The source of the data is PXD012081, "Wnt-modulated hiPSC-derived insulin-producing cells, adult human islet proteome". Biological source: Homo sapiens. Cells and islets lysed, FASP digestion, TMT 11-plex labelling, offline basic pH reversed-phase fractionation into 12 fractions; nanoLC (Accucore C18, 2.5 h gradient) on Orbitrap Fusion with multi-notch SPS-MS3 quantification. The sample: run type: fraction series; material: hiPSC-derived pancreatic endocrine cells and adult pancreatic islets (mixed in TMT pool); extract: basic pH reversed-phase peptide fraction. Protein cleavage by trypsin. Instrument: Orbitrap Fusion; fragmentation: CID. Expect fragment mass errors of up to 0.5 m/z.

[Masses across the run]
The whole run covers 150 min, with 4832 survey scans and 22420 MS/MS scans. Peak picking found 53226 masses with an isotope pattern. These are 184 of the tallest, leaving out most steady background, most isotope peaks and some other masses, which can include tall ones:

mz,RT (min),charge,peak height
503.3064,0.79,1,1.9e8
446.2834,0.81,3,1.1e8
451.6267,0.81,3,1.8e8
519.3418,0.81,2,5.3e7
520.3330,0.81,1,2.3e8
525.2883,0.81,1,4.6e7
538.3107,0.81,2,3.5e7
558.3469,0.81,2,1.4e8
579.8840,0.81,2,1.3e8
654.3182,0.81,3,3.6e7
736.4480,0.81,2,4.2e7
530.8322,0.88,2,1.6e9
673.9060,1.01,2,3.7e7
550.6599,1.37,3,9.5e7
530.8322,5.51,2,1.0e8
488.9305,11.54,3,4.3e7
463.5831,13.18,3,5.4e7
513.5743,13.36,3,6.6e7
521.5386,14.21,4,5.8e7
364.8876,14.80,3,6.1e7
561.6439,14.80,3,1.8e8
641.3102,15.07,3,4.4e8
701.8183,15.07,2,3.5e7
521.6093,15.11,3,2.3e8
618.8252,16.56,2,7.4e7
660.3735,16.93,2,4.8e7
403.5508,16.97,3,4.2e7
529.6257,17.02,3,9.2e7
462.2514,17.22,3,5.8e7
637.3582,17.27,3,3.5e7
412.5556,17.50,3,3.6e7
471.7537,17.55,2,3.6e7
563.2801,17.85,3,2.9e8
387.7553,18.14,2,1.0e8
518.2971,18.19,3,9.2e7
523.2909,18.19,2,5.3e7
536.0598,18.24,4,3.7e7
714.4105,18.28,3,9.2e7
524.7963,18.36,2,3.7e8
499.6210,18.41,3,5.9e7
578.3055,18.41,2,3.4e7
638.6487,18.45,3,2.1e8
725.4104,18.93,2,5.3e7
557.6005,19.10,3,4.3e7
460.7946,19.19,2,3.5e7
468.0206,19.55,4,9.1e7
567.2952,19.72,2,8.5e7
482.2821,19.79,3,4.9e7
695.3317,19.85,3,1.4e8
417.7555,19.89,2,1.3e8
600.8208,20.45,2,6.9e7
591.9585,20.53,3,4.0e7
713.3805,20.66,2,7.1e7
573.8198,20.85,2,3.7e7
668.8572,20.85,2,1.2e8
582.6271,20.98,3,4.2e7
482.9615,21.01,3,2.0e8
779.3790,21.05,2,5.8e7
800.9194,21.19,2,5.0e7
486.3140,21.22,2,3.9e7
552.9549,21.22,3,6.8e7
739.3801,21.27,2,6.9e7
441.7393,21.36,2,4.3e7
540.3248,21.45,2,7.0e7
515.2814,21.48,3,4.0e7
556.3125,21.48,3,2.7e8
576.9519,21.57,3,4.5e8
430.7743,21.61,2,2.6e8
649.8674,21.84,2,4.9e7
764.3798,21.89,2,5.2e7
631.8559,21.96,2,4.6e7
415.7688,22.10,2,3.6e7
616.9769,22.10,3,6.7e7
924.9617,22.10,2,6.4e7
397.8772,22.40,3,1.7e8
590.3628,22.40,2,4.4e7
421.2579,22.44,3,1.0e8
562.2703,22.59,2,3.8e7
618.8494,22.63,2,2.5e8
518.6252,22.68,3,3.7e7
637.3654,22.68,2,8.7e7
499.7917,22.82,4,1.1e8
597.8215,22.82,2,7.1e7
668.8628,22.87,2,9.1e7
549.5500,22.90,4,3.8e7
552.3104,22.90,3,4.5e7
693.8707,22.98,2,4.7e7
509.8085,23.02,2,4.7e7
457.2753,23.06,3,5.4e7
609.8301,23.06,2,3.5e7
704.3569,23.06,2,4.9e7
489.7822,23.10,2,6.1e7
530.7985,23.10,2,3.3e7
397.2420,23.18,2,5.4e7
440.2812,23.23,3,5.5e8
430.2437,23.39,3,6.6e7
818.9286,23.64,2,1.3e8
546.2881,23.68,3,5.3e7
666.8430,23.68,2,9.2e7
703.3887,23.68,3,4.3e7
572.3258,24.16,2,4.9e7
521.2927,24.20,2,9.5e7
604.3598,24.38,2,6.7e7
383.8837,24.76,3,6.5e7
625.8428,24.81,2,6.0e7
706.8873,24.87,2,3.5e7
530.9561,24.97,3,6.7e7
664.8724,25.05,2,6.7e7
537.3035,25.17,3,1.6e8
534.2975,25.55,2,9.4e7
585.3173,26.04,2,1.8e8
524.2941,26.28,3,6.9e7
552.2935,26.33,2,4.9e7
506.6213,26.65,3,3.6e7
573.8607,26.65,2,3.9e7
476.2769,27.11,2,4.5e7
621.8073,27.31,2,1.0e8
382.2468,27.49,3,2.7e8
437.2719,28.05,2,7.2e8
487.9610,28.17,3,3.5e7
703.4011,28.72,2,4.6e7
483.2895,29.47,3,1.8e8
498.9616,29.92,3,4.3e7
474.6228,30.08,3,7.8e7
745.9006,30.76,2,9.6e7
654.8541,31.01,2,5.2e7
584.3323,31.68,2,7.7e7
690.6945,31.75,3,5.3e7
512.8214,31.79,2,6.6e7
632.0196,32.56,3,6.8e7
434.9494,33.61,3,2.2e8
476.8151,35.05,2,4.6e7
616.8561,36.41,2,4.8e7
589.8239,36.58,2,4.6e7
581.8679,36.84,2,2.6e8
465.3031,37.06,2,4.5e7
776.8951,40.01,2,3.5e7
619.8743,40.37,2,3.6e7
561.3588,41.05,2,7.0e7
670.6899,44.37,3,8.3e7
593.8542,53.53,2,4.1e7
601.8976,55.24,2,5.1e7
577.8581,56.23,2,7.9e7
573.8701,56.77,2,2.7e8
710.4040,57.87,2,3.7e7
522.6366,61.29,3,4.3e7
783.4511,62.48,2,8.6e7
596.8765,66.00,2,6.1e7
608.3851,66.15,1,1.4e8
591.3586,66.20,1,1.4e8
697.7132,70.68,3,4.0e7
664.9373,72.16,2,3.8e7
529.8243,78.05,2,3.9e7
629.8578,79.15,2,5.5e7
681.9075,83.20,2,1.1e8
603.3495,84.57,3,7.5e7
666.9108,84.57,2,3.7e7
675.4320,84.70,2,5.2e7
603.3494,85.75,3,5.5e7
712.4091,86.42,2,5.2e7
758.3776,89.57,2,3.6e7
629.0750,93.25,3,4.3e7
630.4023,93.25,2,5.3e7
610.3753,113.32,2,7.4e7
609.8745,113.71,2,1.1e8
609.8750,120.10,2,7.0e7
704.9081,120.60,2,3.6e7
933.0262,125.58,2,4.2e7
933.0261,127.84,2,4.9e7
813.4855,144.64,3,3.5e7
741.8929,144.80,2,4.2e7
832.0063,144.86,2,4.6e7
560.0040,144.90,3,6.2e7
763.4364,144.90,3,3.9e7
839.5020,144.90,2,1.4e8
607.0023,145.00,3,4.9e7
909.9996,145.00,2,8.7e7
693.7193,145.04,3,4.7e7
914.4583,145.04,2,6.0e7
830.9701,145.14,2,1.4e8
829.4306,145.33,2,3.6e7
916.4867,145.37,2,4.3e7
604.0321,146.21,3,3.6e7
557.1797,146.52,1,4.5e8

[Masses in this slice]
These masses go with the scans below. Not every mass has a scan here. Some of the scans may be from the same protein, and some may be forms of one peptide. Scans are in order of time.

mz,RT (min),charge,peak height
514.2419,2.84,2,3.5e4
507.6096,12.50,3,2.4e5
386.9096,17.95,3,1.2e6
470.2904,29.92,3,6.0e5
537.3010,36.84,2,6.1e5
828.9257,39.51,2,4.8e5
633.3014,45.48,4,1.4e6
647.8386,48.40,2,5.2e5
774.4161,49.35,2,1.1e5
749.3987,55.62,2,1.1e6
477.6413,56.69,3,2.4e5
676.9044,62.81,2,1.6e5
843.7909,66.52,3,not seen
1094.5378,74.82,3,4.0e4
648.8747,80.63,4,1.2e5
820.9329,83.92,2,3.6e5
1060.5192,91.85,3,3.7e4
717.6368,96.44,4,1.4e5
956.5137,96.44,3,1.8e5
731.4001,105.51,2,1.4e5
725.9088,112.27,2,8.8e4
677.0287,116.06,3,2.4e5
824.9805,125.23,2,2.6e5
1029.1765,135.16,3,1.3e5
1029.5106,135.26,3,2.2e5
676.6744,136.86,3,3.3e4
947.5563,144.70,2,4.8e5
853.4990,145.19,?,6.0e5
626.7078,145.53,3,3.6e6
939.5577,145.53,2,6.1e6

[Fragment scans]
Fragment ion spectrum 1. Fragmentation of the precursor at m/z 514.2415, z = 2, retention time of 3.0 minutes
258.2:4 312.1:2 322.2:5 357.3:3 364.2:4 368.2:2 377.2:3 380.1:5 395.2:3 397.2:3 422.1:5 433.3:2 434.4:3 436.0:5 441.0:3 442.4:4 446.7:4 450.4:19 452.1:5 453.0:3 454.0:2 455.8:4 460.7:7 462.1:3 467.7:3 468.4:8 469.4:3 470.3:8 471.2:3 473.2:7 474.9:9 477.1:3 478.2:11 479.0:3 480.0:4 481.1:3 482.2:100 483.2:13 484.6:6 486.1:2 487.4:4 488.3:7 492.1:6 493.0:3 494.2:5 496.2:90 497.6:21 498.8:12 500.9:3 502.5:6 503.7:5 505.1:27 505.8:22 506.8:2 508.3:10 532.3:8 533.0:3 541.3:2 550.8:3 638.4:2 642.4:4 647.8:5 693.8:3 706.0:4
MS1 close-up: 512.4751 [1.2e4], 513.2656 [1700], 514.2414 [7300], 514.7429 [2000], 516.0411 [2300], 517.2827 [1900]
ID: unassigned

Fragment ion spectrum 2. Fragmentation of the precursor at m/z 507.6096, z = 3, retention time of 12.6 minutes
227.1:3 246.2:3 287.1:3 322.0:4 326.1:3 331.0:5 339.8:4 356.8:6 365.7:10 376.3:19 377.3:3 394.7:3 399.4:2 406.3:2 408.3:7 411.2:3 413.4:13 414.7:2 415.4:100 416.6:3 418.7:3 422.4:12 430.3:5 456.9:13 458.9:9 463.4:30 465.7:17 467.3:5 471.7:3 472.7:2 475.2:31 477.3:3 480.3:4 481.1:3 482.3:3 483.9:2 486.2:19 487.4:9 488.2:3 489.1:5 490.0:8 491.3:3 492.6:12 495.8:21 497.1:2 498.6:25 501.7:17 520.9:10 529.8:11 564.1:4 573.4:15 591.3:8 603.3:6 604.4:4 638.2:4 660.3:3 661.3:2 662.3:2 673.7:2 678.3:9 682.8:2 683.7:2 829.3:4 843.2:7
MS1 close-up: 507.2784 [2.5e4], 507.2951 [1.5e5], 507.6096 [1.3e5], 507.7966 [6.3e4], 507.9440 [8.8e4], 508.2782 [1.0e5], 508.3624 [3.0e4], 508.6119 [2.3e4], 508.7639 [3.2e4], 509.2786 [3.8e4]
ID: (tmt)-HM(ox)ESLSQSK(tmt) (99%)
Protein: Enhancer of mRNA-decapping protein 3 (EDC3, Q96F86)
Ions assigned: 463.4 (y2), 376.3 (y1), 486.2 (a2), 501.7 (p-18^3), 465.7 (b6^2), 573.4 (b8^2), 413.4 (b5-18^2), 456.9 (b6-18^2), 422.4 (b5^2), 529.8 (b7^2), 520.9 (b7-18^2), 365.7 (b4^2), 678.3 (y4), 591.3 (y3), 339.8 (y4^2), 377.3 (y1 iso1)

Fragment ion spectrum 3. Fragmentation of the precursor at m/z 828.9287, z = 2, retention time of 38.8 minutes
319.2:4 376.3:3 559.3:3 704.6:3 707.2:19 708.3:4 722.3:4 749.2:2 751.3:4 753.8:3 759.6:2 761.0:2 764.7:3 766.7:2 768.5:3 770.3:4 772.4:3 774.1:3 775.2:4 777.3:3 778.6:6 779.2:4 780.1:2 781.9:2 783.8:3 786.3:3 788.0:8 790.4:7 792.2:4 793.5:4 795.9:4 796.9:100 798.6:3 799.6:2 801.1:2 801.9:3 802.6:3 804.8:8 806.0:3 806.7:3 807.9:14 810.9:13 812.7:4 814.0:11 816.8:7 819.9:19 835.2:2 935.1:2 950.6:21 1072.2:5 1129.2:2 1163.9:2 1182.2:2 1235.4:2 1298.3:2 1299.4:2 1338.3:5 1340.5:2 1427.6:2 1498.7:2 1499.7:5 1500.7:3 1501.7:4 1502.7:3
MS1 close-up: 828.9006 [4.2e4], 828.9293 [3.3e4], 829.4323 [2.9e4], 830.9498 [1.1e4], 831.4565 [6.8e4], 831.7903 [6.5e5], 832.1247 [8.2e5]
ID: (tmt)-QAVM(ox)EMMSQK(tmt) (40%); else (tmt)-QAVMEM(ox)MSQK(tmt) (20%)
Protein: Prefoldin subunit 5 (PFDN5, Q99471), if the peptide is right
Ions assigned (first sequence): 819.9 (p-18^2), 722.3 (y4), 376.3 (y1), 786.3 (b5-18)

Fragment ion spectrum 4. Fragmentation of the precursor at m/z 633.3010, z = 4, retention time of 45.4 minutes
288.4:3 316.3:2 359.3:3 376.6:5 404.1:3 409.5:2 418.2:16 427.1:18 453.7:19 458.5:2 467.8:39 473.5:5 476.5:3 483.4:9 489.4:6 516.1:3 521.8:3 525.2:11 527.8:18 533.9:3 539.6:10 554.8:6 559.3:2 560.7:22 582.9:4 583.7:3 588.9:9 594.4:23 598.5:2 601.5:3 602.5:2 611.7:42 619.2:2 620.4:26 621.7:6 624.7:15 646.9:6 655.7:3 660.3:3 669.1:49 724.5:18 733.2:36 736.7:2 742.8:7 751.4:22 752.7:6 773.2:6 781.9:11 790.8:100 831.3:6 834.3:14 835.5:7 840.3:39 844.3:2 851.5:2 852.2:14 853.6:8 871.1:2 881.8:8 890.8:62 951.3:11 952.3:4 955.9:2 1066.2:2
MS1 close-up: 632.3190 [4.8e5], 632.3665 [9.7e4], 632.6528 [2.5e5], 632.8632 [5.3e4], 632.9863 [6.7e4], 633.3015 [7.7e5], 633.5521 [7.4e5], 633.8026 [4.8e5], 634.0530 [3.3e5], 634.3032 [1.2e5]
ID: (tmt)-ENFMTVDQDGSGTVEHHELR (99%)
Protein: Grancalcin (GCA, P28676)
Ions assigned: 790.8 (y14^2), 890.8 (y16^2), 669.1 (y12^2), 611.7 (y11^2), 840.3 (y15^2), 733.2 (y13^2), 620.4 (b3), 751.4 (b4), 834.3 (b5-18), 852.2 (b5), 951.3 (b6), 582.9 (y10^2), 952.3 (b6 iso1), 359.3 (b1)

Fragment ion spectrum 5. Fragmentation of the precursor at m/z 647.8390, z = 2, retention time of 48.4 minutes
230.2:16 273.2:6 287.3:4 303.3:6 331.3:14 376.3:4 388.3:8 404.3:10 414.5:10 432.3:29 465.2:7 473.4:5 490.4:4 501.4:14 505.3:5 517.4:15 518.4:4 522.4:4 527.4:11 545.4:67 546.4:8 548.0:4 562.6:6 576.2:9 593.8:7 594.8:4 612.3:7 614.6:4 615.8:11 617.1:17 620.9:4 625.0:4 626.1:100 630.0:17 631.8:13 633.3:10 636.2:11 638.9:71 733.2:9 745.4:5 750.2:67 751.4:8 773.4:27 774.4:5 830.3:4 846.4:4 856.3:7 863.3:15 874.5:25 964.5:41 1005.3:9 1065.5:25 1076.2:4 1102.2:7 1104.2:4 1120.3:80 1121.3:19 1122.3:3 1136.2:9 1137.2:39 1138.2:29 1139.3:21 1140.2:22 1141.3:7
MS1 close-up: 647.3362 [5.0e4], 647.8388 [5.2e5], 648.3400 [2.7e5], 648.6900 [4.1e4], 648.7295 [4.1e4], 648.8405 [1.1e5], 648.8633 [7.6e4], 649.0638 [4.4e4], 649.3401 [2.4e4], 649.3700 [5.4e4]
ID: (tmt)-TTLPMTMDR (99%)
Protein: Protogenin (PRTG, Q2VWP7)
Ions assigned: 1120.3 (b8), 638.9 (p-18^2), 750.2 (y6), 545.4 (b3), 964.5 (y8), 432.3 (b2 or y7^2), 773.4 (b5), 874.5 (b6), 1121.3 (b8 iso1), 517.4 (a3), 863.3 (y7), 331.3 (b1), 527.4 (b3-18), 636.2 (y5-17), 404.3 (a2), 733.2 (y6-17), 1005.3 (b7), 751.4 (y6 iso1), 546.4 (b3 iso1), 273.2 (y2-17), 303.3 (a1), 505.3 (y4-17), 745.4 (a5), 774.4 (b5 iso1), 522.4 (y4)

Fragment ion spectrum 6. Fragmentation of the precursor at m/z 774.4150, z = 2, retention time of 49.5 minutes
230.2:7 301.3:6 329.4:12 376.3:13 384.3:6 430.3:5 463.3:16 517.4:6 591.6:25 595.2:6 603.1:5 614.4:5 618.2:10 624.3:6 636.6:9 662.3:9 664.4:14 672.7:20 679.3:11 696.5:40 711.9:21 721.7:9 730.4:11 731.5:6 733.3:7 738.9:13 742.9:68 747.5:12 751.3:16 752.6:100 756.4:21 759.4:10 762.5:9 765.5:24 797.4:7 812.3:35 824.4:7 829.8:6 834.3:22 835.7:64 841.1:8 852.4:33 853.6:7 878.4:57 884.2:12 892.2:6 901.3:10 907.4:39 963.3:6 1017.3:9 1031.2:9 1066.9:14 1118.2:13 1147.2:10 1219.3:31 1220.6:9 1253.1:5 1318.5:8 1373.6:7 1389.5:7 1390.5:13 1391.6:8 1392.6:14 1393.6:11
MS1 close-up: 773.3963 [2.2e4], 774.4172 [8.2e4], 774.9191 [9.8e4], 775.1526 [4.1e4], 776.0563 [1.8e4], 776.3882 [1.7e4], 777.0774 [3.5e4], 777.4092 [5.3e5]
ID: (tmt)-VTSFSTPPTPER (99%)
Protein: Uncharacterized protein KIAA0930 (KIAA0930, Q6ICG6)
Ions assigned: 696.5 (y6), 852.4 (b6), 1219.3 (y11), 765.5 (p-18^2), 834.3 (b6-18), 751.3 (b5), 664.4 (b4), 1118.2 (y10), 884.2 (y8), 329.4 (b1), 679.3 (y6-17), 1031.2 (y9), 733.3 (b5-18), 797.4 (y7), 1373.6 (b11), 824.4 (a6), 384.3 (y3-17), 517.4 (b3), 301.3 (a1), 430.3 (b2)

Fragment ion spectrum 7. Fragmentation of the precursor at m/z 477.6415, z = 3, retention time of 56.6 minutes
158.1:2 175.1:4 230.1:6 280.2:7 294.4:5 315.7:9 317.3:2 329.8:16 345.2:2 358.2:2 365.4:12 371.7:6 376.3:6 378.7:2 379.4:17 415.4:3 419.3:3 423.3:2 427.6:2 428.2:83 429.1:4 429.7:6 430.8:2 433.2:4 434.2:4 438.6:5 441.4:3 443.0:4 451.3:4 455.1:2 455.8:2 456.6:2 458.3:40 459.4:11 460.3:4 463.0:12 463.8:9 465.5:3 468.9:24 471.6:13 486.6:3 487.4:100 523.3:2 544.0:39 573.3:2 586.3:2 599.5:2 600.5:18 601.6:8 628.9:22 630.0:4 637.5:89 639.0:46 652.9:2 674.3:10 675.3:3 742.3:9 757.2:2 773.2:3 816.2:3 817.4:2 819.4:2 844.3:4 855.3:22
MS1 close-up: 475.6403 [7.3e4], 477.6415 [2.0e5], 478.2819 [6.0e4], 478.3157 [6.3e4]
ID: (tmt)-K(tmt)AVTDLLGR (99%)
Protein: Actin nucleation-promoting factor WASL (WASL, O00401)
Ions assigned: 487.4 (b5^2), 458.3 (y4), 544.0 (b6^2), 628.9 (b8^2), 600.5 (b7^2), 379.4 (b3^2), 329.8 (b2^2), 471.6 (p-18^3), 459.4 (y4 iso1), 674.3 (y6), 844.3 (y8), 175.1 (y1), 675.3 (y6 iso1), 158.1 (y1-17), 573.3 (y5), 345.2 (y3)

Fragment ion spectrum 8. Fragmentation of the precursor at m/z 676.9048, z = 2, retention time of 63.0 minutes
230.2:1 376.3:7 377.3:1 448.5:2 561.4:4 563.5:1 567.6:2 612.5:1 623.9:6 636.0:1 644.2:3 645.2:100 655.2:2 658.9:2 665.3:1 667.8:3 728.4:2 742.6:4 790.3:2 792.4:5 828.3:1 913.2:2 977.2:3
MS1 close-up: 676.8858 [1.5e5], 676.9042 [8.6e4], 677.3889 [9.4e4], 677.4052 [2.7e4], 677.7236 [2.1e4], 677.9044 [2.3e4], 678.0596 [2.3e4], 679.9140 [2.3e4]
ID: (tmt)-AFLPAM(ox)TK(tmt) (90%)
Protein: Estradiol 17-beta-dehydrogenase 11 (HSD17B11, Q8NBQ5)
Ions assigned: 376.3 (y1), 792.4 (y5), 561.4 (b3), 667.8 (p-18^2), 448.5 (b2), 377.3 (y1 iso1)

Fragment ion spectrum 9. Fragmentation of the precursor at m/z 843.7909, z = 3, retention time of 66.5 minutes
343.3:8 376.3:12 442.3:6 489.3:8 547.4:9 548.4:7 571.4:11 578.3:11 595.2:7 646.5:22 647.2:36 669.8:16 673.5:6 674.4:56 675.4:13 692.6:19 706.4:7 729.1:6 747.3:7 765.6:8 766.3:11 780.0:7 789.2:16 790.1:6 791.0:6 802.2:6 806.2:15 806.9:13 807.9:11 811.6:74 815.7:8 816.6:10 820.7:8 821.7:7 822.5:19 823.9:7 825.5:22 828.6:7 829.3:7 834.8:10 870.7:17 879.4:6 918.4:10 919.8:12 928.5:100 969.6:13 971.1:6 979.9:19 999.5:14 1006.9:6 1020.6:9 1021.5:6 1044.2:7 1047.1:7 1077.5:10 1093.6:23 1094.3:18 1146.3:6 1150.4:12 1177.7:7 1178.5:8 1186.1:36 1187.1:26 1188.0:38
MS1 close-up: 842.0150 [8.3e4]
ID: (tmt)-IVENGQERVEVEEDGQLK(tmt) (99%)
Protein: DnaJ homolog subfamily B member 6 (DNAJB6, O75190) (or a close relative)
Ions assigned: 928.5 (b14^2), 674.4 (y4), 979.9 (y15^2), 692.6 (b10^2), 1094.3 (y17^2), 870.7 (b6 or b13^2), 789.2 (y5), 806.2 (b12^2), 999.5 (b7), 675.4 (y4 iso1), 376.3 (y1), 766.3 (y11^2), 571.4 (b3), 578.3 (b8^2), 1077.5 (b17^2), 918.4 (y6), 343.3 (b1), 489.3 (y2), 971.1 (y15-18^2), 790.1 (y5 iso1), 442.3 (b2)

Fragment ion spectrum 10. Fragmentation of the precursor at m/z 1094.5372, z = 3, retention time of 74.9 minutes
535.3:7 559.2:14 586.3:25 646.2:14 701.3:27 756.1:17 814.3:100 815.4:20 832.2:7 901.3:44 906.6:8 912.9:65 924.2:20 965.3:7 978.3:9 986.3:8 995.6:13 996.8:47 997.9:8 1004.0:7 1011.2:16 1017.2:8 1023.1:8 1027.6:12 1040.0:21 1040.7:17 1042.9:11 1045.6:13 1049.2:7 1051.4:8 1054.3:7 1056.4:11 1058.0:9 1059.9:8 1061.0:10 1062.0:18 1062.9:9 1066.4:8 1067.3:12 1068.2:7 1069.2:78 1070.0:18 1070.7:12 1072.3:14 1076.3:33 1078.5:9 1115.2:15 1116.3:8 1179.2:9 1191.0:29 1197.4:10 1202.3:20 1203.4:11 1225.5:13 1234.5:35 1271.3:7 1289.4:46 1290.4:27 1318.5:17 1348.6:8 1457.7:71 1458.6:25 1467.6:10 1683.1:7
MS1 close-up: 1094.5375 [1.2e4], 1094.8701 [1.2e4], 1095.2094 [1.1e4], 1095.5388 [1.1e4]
ID: (tmt)-ASVVDPSTESSPAPQEGSEQPASPASPLSSR (90%)
Protein: TBC1 domain family member 9B (TBC1D9B, Q66K14)
Ions assigned: 814.3 (y8), 1069.2 (y11), 1457.7 (b13), 912.9 (y18^2), 996.8 (y20^2), 1289.4 (b11), 901.3 (y9), 1234.5 (b23^2), 1191.0 (b22^2), 701.3 (b5), 1290.4 (b11 iso1), 1458.6 (b13 iso1), 586.3 (b4), 1202.3 (b10), 815.4 (y8 iso1), 1318.5 (b25^2), 1040.7 (y21^2), 646.2 (y6), 559.2 (y5), 1225.5 (b23-18^2), 1203.4 (b10 iso1), 1042.9 (b19^2), 1467.6 (b28^2), 1197.4 (y12), 978.3 (b18^2), 1051.4 (y11-18), 906.6 (b16^2), 1348.6 (y27^2), 986.3 (b8), 535.3 (y11^2), 1271.3 (b11-18)

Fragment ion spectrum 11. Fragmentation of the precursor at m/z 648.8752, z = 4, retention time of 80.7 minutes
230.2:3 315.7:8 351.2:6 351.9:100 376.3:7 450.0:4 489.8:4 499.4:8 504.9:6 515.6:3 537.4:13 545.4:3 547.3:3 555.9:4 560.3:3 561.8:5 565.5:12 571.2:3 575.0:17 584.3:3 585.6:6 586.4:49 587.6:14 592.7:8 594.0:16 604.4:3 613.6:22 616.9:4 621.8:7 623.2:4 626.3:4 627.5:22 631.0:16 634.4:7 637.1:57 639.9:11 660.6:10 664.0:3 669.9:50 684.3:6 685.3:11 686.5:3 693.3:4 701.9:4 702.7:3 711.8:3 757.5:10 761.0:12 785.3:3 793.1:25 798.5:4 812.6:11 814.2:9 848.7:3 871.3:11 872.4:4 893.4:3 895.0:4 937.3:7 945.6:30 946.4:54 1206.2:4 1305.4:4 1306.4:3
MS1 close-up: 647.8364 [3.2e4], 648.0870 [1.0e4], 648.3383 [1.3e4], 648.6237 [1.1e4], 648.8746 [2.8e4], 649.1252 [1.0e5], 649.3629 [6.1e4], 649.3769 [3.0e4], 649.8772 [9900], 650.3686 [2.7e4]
ID: (tmt)-K(tmt)DPVVLDC(cam)QAHGEVPIK(tmt) (99%)
Protein: Protogenin (PRTG, Q2VWP7)
Ions assigned: 351.9 (b2^2), 637.1 (b13^3), 946.4 (y15^2), 669.9 (b14^3), 586.4 (y3), 793.1 (b10^2), 613.6 (b7^2), 594.0 (b12^3), 587.6 (y3 iso1), 565.5 (y13^3), 871.3 (y6), 685.3 (y4), 757.5 (b9^2), 814.2 (y5), 499.4 (b5^2), 376.3 (y1), 693.3 (b8^2), 555.9 (b6^2), 798.5 (y12^2), 872.4 (y6 iso1), 686.5 (y4 iso1)

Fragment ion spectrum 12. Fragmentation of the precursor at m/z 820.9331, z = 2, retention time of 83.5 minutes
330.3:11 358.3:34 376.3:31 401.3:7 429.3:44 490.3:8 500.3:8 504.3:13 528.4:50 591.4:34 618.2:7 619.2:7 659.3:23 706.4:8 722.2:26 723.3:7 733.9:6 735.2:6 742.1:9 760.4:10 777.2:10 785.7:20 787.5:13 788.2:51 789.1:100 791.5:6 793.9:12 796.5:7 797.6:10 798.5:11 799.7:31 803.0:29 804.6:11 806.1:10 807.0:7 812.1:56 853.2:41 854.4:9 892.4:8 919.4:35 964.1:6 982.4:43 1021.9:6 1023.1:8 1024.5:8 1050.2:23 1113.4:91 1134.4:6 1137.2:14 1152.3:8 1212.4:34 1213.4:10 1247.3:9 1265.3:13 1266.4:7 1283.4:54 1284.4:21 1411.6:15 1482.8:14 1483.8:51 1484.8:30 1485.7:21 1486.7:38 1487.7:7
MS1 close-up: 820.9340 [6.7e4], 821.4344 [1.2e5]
ID: (tmt)-QAVMEMMSQK(tmt) (99%)
Protein: Prefoldin subunit 5 (PFDN5, Q99471)
Ions assigned: 1113.4 (y7), 812.1 (p-18^2), 1283.4 (y9), 788.2 (b5), 528.4 (b3), 429.3 (b2), 982.4 (y6), 853.2 (y5), 919.4 (b6), 1212.4 (y8), 591.4 (y3), 358.3 (b1 or y1-18), 376.3 (y1), 722.2 (y4), 1050.2 (b7), 659.3 (b4), 1284.4 (y9 iso1), 1265.3 (b9), 504.3 (y2), 330.3 (a1), 1213.4 (y8 iso1), 760.4 (a5), 854.4 (y5 iso1), 500.3 (a3), 401.3 (a2), 723.3 (y4 iso1), 1266.4 (b9 iso1)

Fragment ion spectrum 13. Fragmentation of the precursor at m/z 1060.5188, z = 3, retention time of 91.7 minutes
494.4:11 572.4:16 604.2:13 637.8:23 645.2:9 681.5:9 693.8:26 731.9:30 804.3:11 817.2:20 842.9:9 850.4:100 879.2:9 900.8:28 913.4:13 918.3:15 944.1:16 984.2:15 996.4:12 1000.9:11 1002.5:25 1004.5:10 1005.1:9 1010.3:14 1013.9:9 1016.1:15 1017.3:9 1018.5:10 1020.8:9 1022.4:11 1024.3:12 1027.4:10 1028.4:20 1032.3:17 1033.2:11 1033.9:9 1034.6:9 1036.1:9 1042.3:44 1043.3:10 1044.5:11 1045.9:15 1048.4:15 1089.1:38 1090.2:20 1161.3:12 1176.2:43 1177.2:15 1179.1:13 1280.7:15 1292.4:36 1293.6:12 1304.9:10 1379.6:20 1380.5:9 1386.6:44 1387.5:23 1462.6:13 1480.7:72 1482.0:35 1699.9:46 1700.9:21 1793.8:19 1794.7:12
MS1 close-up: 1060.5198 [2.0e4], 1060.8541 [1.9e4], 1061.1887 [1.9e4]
ID: (tmt)-NSVDTATSSSLSTPSEPLSPTSSLGEERN (99%)
Protein: Glycogen [starch] synthase, muscle (GYS1, P13807)
Ions assigned: 850.4 (y16^2), 1480.7 (b13), 1699.9 (y16), 1386.6 (y13), 1176.2 (y11), 1089.1 (y10), 1292.4 (b11), 900.8 (y17^2), 693.8 (y13^2), 1002.5 (b18^2), 1387.5 (y13 iso1), 1700.9 (y16 iso1), 1090.2 (y10 iso1), 817.2 (b6), 1379.6 (b12), 1793.8 (b16), 918.3 (b7), 1045.9 (b19^2), 1177.2 (y11 iso1), 1462.6 (b13-18), 604.2 (y5), 1293.6 (b11 iso1), 1794.7 (b16 iso1), 1000.9 (y19^2), 804.3 (y7), 1044.5 (y20^2), 1380.5 (b12 iso1), 645.2 (b4)

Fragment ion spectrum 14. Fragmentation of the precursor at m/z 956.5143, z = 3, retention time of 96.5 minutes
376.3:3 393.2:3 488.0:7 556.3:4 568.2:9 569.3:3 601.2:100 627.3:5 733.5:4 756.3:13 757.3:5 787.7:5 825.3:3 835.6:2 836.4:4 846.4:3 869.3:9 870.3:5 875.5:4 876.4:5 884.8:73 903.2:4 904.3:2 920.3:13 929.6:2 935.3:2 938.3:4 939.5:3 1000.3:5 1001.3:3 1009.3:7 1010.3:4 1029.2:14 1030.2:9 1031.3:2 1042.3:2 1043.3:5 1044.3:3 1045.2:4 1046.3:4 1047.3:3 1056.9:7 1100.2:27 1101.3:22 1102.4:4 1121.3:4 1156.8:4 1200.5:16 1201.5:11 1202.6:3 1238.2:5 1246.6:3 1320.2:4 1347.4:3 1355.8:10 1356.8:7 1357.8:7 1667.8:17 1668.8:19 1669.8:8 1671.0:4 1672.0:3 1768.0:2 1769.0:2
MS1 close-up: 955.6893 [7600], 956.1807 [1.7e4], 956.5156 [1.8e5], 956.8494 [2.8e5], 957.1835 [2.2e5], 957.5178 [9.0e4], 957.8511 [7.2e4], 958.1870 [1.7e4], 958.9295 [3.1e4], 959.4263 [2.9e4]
ID: (tmt)-YYAELC(cam)APPGNSDPEQLK(tmt)K(tmt) (99%)
Protein: Phosphopentomutase (PGM2, Q96G03)
Ions assigned: 601.2 (y6^2), 884.8 (y12^2), 1100.2 (b7), 1101.3 (b7 iso1), 1668.8 (b13 iso1), 1667.8 (b13), 1200.5 (y6), 1029.2 (b6), 920.3 (y13^2), 756.3 (b4), 1201.5 (y6 iso1), 1030.2 (b6 iso1), 869.3 (b5), 757.3 (b4 iso1), 627.3 (b3), 870.3 (b5 iso1), 938.3 (b15-18^2), 1246.6 (b18^2), 846.4 (y3), 393.2 (b1), 1768.0 (y12), 1769.0 (y12 iso1)

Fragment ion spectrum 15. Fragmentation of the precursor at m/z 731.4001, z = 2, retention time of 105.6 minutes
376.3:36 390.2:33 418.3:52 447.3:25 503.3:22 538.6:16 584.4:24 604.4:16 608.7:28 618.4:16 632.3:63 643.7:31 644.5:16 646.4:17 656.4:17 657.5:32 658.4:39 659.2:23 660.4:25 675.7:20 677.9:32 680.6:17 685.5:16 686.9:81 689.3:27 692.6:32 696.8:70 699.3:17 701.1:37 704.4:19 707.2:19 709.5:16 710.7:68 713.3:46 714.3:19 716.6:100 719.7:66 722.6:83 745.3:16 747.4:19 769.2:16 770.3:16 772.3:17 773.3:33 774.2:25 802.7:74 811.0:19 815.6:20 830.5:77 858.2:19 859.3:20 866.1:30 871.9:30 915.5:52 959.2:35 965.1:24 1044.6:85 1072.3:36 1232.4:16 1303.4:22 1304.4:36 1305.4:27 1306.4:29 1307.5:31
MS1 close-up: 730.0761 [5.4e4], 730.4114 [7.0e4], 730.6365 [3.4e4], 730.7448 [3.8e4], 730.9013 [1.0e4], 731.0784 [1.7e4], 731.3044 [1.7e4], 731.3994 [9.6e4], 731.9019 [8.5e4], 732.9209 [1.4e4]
ID: (tmt)-C(cam)LEGILEGSVR (99%)
Protein: E3 ubiquitin-protein ligase TRIM13 (TRIM13, O60858)
Ions assigned: 1044.6 (b7), 722.6 (p-18^2), 830.5 (y8), 632.3 (b3), 915.5 (b6), 418.3 (y4), 390.2 (b1), 773.3 (y7), 689.3 (b4), 660.4 (y6), 503.3 (b2), 604.4 (a3)

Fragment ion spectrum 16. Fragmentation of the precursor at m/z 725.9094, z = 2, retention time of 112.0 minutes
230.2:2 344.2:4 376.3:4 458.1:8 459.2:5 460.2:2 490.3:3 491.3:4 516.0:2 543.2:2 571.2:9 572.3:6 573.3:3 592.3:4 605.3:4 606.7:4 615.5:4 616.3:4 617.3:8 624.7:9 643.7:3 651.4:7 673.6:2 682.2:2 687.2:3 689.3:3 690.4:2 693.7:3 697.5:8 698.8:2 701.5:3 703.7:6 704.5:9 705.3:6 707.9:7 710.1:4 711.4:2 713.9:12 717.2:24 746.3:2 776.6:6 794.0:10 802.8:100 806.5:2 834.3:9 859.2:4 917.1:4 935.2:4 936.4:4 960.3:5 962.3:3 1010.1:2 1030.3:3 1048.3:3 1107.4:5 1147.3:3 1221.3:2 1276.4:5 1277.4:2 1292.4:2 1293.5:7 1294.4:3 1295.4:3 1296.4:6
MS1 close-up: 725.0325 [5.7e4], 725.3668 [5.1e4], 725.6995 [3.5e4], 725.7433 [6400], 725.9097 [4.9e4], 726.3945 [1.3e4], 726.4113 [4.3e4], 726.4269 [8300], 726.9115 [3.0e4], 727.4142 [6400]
ID: (tmt)-NFTLETIVER (99%)
Protein: E3 ubiquitin-protein ligase TRIM36 (TRIM36, Q9NQ86)
Ions assigned: 834.3 (b5), 617.3 (y5), 960.3 (y8), 1107.4 (y9), 1276.4 (b9), 344.2 (b1), 859.2 (y7), 592.3 (b3), 1030.3 (b7-18), 687.2 (b4-18), 1277.4 (b9 iso1), 516.0 (y4), 746.3 (y6)

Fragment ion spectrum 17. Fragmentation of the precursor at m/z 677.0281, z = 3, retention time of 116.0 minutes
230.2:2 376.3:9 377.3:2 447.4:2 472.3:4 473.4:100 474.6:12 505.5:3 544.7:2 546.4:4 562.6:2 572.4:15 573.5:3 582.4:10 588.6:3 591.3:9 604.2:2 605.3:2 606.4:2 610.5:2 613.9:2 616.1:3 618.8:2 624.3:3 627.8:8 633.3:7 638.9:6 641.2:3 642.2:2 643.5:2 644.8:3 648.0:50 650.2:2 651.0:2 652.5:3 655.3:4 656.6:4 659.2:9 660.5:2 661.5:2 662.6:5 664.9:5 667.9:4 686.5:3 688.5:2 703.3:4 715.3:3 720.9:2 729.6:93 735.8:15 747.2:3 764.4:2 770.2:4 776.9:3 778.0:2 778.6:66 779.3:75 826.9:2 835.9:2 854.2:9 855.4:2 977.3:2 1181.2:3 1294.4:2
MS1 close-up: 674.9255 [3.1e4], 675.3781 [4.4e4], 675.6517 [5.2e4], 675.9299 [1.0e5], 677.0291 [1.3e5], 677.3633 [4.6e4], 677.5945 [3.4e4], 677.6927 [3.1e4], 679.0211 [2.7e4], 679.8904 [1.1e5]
ID: (tmt)-VC(cam)DSYPTELYVPK(tmt) (99%)
Protein: Phosphatidylinositol-3-phosphate phosphatase MTMR7 (MTMR7, Q9Y216)
Ions assigned: 473.4 (y2), 729.6 (b10^2), 779.3 (b11^2), 648.0 (b9^2), 572.4 (y3), 735.8 (y4), 474.6 (y2 iso1), 582.4 (b8-18^2), 376.3 (y1), 854.2 (b5), 591.3 (b8^2), 638.9 (b9-18^2), 588.6 (y8^2), 573.5 (y3 iso1), 604.2 (b3), 855.4 (b5 iso1), 377.3 (y1 iso1)

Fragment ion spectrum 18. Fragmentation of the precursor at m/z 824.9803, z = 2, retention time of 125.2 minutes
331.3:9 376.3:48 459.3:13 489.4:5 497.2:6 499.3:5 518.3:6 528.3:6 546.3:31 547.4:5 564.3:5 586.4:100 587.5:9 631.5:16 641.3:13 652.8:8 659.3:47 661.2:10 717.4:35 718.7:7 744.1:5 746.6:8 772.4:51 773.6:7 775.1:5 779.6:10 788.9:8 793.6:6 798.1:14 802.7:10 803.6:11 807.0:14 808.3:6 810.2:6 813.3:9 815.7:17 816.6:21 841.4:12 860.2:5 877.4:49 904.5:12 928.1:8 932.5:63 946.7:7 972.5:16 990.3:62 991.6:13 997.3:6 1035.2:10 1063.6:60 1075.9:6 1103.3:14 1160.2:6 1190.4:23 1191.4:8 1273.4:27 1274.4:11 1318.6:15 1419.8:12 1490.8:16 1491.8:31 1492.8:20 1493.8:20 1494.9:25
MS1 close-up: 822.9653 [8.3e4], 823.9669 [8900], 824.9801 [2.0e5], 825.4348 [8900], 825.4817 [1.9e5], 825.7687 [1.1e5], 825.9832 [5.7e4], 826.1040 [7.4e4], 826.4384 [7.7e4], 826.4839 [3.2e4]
ID: (tmt)-TQSILC(cam)MPIK(tmt) (99%)
Protein: cGMP-specific 3',5'-cyclic phosphodiesterase (PDE5A, O76074)
Ions assigned: 586.4 (y3), 932.5 (b6), 990.3 (y6), 1063.6 (b7), 772.4 (b5), 877.4 (y5), 376.3 (y1), 659.3 (b4), 717.4 (y4), 546.3 (b3), 1273.4 (b9), 1190.4 (y8), 815.7 (p-18^2), 1318.6 (y9), 459.3 (b2), 641.3 (b4-18), 904.5 (a6), 1274.4 (b9 iso1), 331.3 (b1), 587.5 (y3 iso1), 1191.4 (y8 iso1), 528.3 (b3-18), 518.3 (a3), 489.4 (y2), 547.4 (b3 iso1)

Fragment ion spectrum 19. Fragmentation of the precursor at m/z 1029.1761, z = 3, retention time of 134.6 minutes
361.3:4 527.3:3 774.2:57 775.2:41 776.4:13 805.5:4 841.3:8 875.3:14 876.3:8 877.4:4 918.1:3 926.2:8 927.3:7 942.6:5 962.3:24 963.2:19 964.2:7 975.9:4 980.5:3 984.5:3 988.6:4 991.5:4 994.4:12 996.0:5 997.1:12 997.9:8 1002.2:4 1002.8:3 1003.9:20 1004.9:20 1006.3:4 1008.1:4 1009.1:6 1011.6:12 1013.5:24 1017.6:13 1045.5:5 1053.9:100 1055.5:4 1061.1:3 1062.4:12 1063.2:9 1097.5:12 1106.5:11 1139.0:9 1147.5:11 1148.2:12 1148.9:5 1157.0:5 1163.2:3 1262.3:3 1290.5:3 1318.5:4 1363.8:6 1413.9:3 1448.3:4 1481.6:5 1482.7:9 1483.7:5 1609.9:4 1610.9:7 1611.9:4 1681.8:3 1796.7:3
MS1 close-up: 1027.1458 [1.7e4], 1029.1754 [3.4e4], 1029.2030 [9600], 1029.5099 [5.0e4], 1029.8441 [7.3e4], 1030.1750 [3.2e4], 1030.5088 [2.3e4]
ID: (tmt)-LLAYNNIDDGYQADQTVSTPGC(cam)VSVR (90%)
Protein: Protogenin (PRTG, Q2VWP7)
Ions assigned: 1053.9 (b17-18^2), 774.2 (y7), 1013.5 (b7-18 or b16^2), 962.3 (y9), 1003.9 (b16-18^2), 875.3 (y8), 1062.4 (b17^2), 1097.5 (b18-18^2 or b18-17^2), 1106.5 (b18^2), 1147.5 (b19-18^2), 841.3 (b13^2), 876.3 (y8 iso1), 1481.6 (b11), 1318.5 (b10), 1609.9 (b12), 361.3 (y3), 1290.5 (y12), 527.3 (b3)

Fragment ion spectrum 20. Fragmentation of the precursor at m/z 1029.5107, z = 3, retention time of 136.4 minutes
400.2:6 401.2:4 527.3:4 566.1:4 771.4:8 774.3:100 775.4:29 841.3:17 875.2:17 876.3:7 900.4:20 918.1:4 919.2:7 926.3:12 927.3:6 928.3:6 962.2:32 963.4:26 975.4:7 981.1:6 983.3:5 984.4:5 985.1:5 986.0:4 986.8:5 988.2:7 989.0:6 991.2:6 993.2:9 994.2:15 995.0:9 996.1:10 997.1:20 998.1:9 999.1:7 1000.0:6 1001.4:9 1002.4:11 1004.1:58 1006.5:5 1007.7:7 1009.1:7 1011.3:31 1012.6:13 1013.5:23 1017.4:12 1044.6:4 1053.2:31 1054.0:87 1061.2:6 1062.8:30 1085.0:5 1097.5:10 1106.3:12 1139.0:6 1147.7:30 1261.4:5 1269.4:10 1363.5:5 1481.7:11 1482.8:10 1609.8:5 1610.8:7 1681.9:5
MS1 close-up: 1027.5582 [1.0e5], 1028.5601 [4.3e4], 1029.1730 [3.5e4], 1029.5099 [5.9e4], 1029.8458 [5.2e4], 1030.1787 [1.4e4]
ID: (tmt)-LLAYNN(deam)IDDGYQADQTVSTPGC(cam)VSVR (30%); else (tmt)-LLAYNNIDDGYQADQTVSTPGC(cam)VSVR selected as M+1 (30%); else (tmt)-LLAYN(deam)NIDDGYQADQTVSTPGC(cam)VSVR (25%); else (tmt)-LLAYNNIDDGYQ(deam)ADQTVSTPGC(cam)VSVR (5%)
Protein: Protogenin (PRTG, Q2VWP7)
Ions assigned (first sequence): 774.3 (y7), 1054.0 (b17-18^2), 962.2 (y9), 1147.7 (b8), 1062.8 (b17^2), 775.4 (y7 iso1), 1013.5 (b16^2), 841.3 (b13^2), 875.2 (y8 or y16-18^2), 1106.3 (b18^2), 1097.5 (b18-18^2), 1610.8 (b12), 1681.9 (b13), 527.3 (b3)

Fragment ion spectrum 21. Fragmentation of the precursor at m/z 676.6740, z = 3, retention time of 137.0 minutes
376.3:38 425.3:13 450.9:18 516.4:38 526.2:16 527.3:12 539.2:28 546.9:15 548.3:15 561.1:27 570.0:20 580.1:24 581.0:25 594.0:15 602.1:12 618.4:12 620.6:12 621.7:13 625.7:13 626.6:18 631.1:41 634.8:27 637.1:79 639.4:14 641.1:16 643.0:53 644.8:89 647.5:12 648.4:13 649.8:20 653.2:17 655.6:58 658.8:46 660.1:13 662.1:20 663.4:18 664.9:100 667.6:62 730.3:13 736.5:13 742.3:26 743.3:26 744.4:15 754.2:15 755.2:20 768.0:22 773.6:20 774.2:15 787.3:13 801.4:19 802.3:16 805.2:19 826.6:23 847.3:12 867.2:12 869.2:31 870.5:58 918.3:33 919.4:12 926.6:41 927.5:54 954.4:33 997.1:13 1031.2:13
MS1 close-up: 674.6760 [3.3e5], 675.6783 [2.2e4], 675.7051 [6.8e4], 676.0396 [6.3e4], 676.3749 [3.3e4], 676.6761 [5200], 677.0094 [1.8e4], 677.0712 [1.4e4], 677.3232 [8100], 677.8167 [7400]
ID: (tmt)-MN(deam)DLTIIQTTQGFC(cam)R (60%)
Protein: Phosphopentomutase (PGM2, Q96G03), if the peptide is right
Ions assigned: 927.5 (b14^2), 631.1 (b9^2), 516.4 (b7^2), 918.3 (b6), 869.2 (y7), 539.2 (y4), 580.1 (b8^2), 768.0 (y6 or y13-18^2), 805.2 (b5), 787.3 (b5-18), 919.4 (b6 iso1), 847.3 (b13^2)

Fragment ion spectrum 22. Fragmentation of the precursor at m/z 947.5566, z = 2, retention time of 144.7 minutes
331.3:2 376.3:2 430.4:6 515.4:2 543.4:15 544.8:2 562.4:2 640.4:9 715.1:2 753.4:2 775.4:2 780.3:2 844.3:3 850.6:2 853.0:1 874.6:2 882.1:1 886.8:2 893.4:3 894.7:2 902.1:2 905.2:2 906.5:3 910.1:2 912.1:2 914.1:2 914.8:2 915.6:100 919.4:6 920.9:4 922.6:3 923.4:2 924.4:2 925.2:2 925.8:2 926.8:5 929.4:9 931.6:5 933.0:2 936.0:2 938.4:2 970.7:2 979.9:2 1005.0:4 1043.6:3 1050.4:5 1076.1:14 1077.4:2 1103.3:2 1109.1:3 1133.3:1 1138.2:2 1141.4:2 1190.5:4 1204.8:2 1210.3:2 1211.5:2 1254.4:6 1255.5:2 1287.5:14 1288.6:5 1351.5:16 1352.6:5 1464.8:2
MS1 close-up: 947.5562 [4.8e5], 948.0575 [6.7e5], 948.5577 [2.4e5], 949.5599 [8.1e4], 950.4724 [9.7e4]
ID: (tmt)-TVIPGM(ox)PTVIPPGLTR (98%)
Protein: Splicing factor 1 (SF1, Q15637)
Ions assigned: 1351.5 (y13 or b11), 543.4 (b3 or y5), 640.4 (y6 or b4), 430.4 (b2), 1050.4 (y10), 844.3 (b6), 753.4 (y7)

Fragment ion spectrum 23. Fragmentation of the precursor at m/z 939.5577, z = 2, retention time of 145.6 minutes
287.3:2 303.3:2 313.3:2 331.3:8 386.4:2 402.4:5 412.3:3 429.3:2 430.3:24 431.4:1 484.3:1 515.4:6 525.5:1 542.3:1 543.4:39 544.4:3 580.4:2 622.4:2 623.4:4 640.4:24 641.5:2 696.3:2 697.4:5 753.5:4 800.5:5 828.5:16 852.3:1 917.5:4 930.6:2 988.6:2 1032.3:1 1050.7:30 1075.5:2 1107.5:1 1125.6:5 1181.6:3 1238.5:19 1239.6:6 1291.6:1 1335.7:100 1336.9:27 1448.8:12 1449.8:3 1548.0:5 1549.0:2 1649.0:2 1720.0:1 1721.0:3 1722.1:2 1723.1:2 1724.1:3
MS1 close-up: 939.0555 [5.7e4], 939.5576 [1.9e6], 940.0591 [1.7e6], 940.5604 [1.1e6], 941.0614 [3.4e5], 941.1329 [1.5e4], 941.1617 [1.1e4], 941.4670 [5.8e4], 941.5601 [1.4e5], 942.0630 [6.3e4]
Compared with scan 22, the neutral mass is about 16.00 Da lighter. Shared peaks include that scan's b2, y7 and y10. Moved by the same mass: that scan's b6 to 828.5.
ID: (tmt)-TVIPGMPTVIPPGLTR (99%)
Protein: Splicing factor 1 (SF1, Q15637)
Ions assigned: 1335.7 (y13), 543.4 (y5 or b3), 1050.7 (y10), 430.3 (b2), 640.4 (y6 or b4), 1238.5 (y12 or b10), 828.5 (b6), 1448.8 (y14), 331.3 (b1), 515.4 (a3), 1548.0 (y15), 1125.6 (b9), 402.4 (a2), 697.4 (b5), 800.5 (a6), 753.5 (y7), 412.3 (b2-18), 1449.8 (y14 iso1), 1181.6 (y11), 429.3 (y4-17), 303.3 (a1), 1549.0 (y15 iso1), 431.4 (b2 iso1)

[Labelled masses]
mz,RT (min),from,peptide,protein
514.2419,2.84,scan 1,unlabelled,-
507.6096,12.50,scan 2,(tmt)-HM(ox)ESLSQSK(tmt),EDC3
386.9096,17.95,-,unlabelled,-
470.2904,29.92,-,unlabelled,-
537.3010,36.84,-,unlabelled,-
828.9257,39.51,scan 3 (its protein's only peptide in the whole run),(tmt)-QAVM(ox)EMMSQK(tmt) (only a guess),"PFDN5, if the peptide is right (rests on one peptide)"
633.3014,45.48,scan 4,(tmt)-ENFMTVDQDGSGTVEHHELR,GCA
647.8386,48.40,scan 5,(tmt)-TTLPMTMDR,PRTG
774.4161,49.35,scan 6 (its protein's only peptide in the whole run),(tmt)-VTSFSTPPTPER,KIAA0930 (rests on one peptide)
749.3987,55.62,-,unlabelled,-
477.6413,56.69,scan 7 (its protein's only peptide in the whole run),(tmt)-K(tmt)AVTDLLGR,WASL (rests on one peptide)
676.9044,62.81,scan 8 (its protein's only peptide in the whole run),(tmt)-AFLPAM(ox)TK(tmt),HSD17B11 (rests on one peptide)
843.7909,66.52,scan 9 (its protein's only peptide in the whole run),(tmt)-IVENGQERVEVEEDGQLK(tmt),DNAJB6 (or a close relative) (rests on one peptide)
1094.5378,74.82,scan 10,(tmt)-ASVVDPSTESSPAPQEGSEQPASPASPLSSR,TBC1D9B
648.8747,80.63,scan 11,(tmt)-K(tmt)DPVVLDC(cam)QAHGEVPIK(tmt),PRTG
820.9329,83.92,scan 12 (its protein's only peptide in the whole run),(tmt)-QAVMEMMSQK(tmt),PFDN5 (rests on one peptide)
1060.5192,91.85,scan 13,(tmt)-NSVDTATSSSLSTPSEPLSPTSSLGEERN,GYS1
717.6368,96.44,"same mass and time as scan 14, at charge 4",(tmt)-YYAELC(cam)APPGNSDPEQLK(tmt)K(tmt),PGM2
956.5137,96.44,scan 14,(tmt)-YYAELC(cam)APPGNSDPEQLK(tmt)K(tmt),PGM2
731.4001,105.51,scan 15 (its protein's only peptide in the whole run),(tmt)-C(cam)LEGILEGSVR,TRIM13 (rests on one peptide)
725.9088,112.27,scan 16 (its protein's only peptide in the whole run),(tmt)-NFTLETIVER,TRIM36 (rests on one peptide)
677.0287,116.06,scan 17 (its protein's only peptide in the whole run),(tmt)-VC(cam)DSYPTELYVPK(tmt),MTMR7 (rests on one peptide)
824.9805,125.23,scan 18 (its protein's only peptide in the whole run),(tmt)-TQSILC(cam)MPIK(tmt),PDE5A (rests on one peptide)
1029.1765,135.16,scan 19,(tmt)-LLAYNNIDDGYQADQTVSTPGC(cam)VSVR,PRTG
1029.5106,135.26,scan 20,(tmt)-LLAYNN(deam)IDDGYQADQTVSTPGC(cam)VSVR (uncertain),PRTG
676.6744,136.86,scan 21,(tmt)-MN(deam)DLTIIQTTQGFC(cam)R (uncertain),"PGM2, if the peptide is right"
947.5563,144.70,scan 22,(tmt)-TVIPGM(ox)PTVIPPGLTR,SF1
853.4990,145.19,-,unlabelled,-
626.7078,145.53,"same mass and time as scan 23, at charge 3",(tmt)-TVIPGMPTVIPPGLTR,SF1
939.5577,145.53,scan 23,(tmt)-TVIPGMPTVIPPGLTR,SF1

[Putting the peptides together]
- Scans 5, 11, 19 and 20: 3 peptides of Protogenin (PRTG, Q2VWP7). These scans cover residues 53-69, 173-181 and 690-715 of its 1150 residues.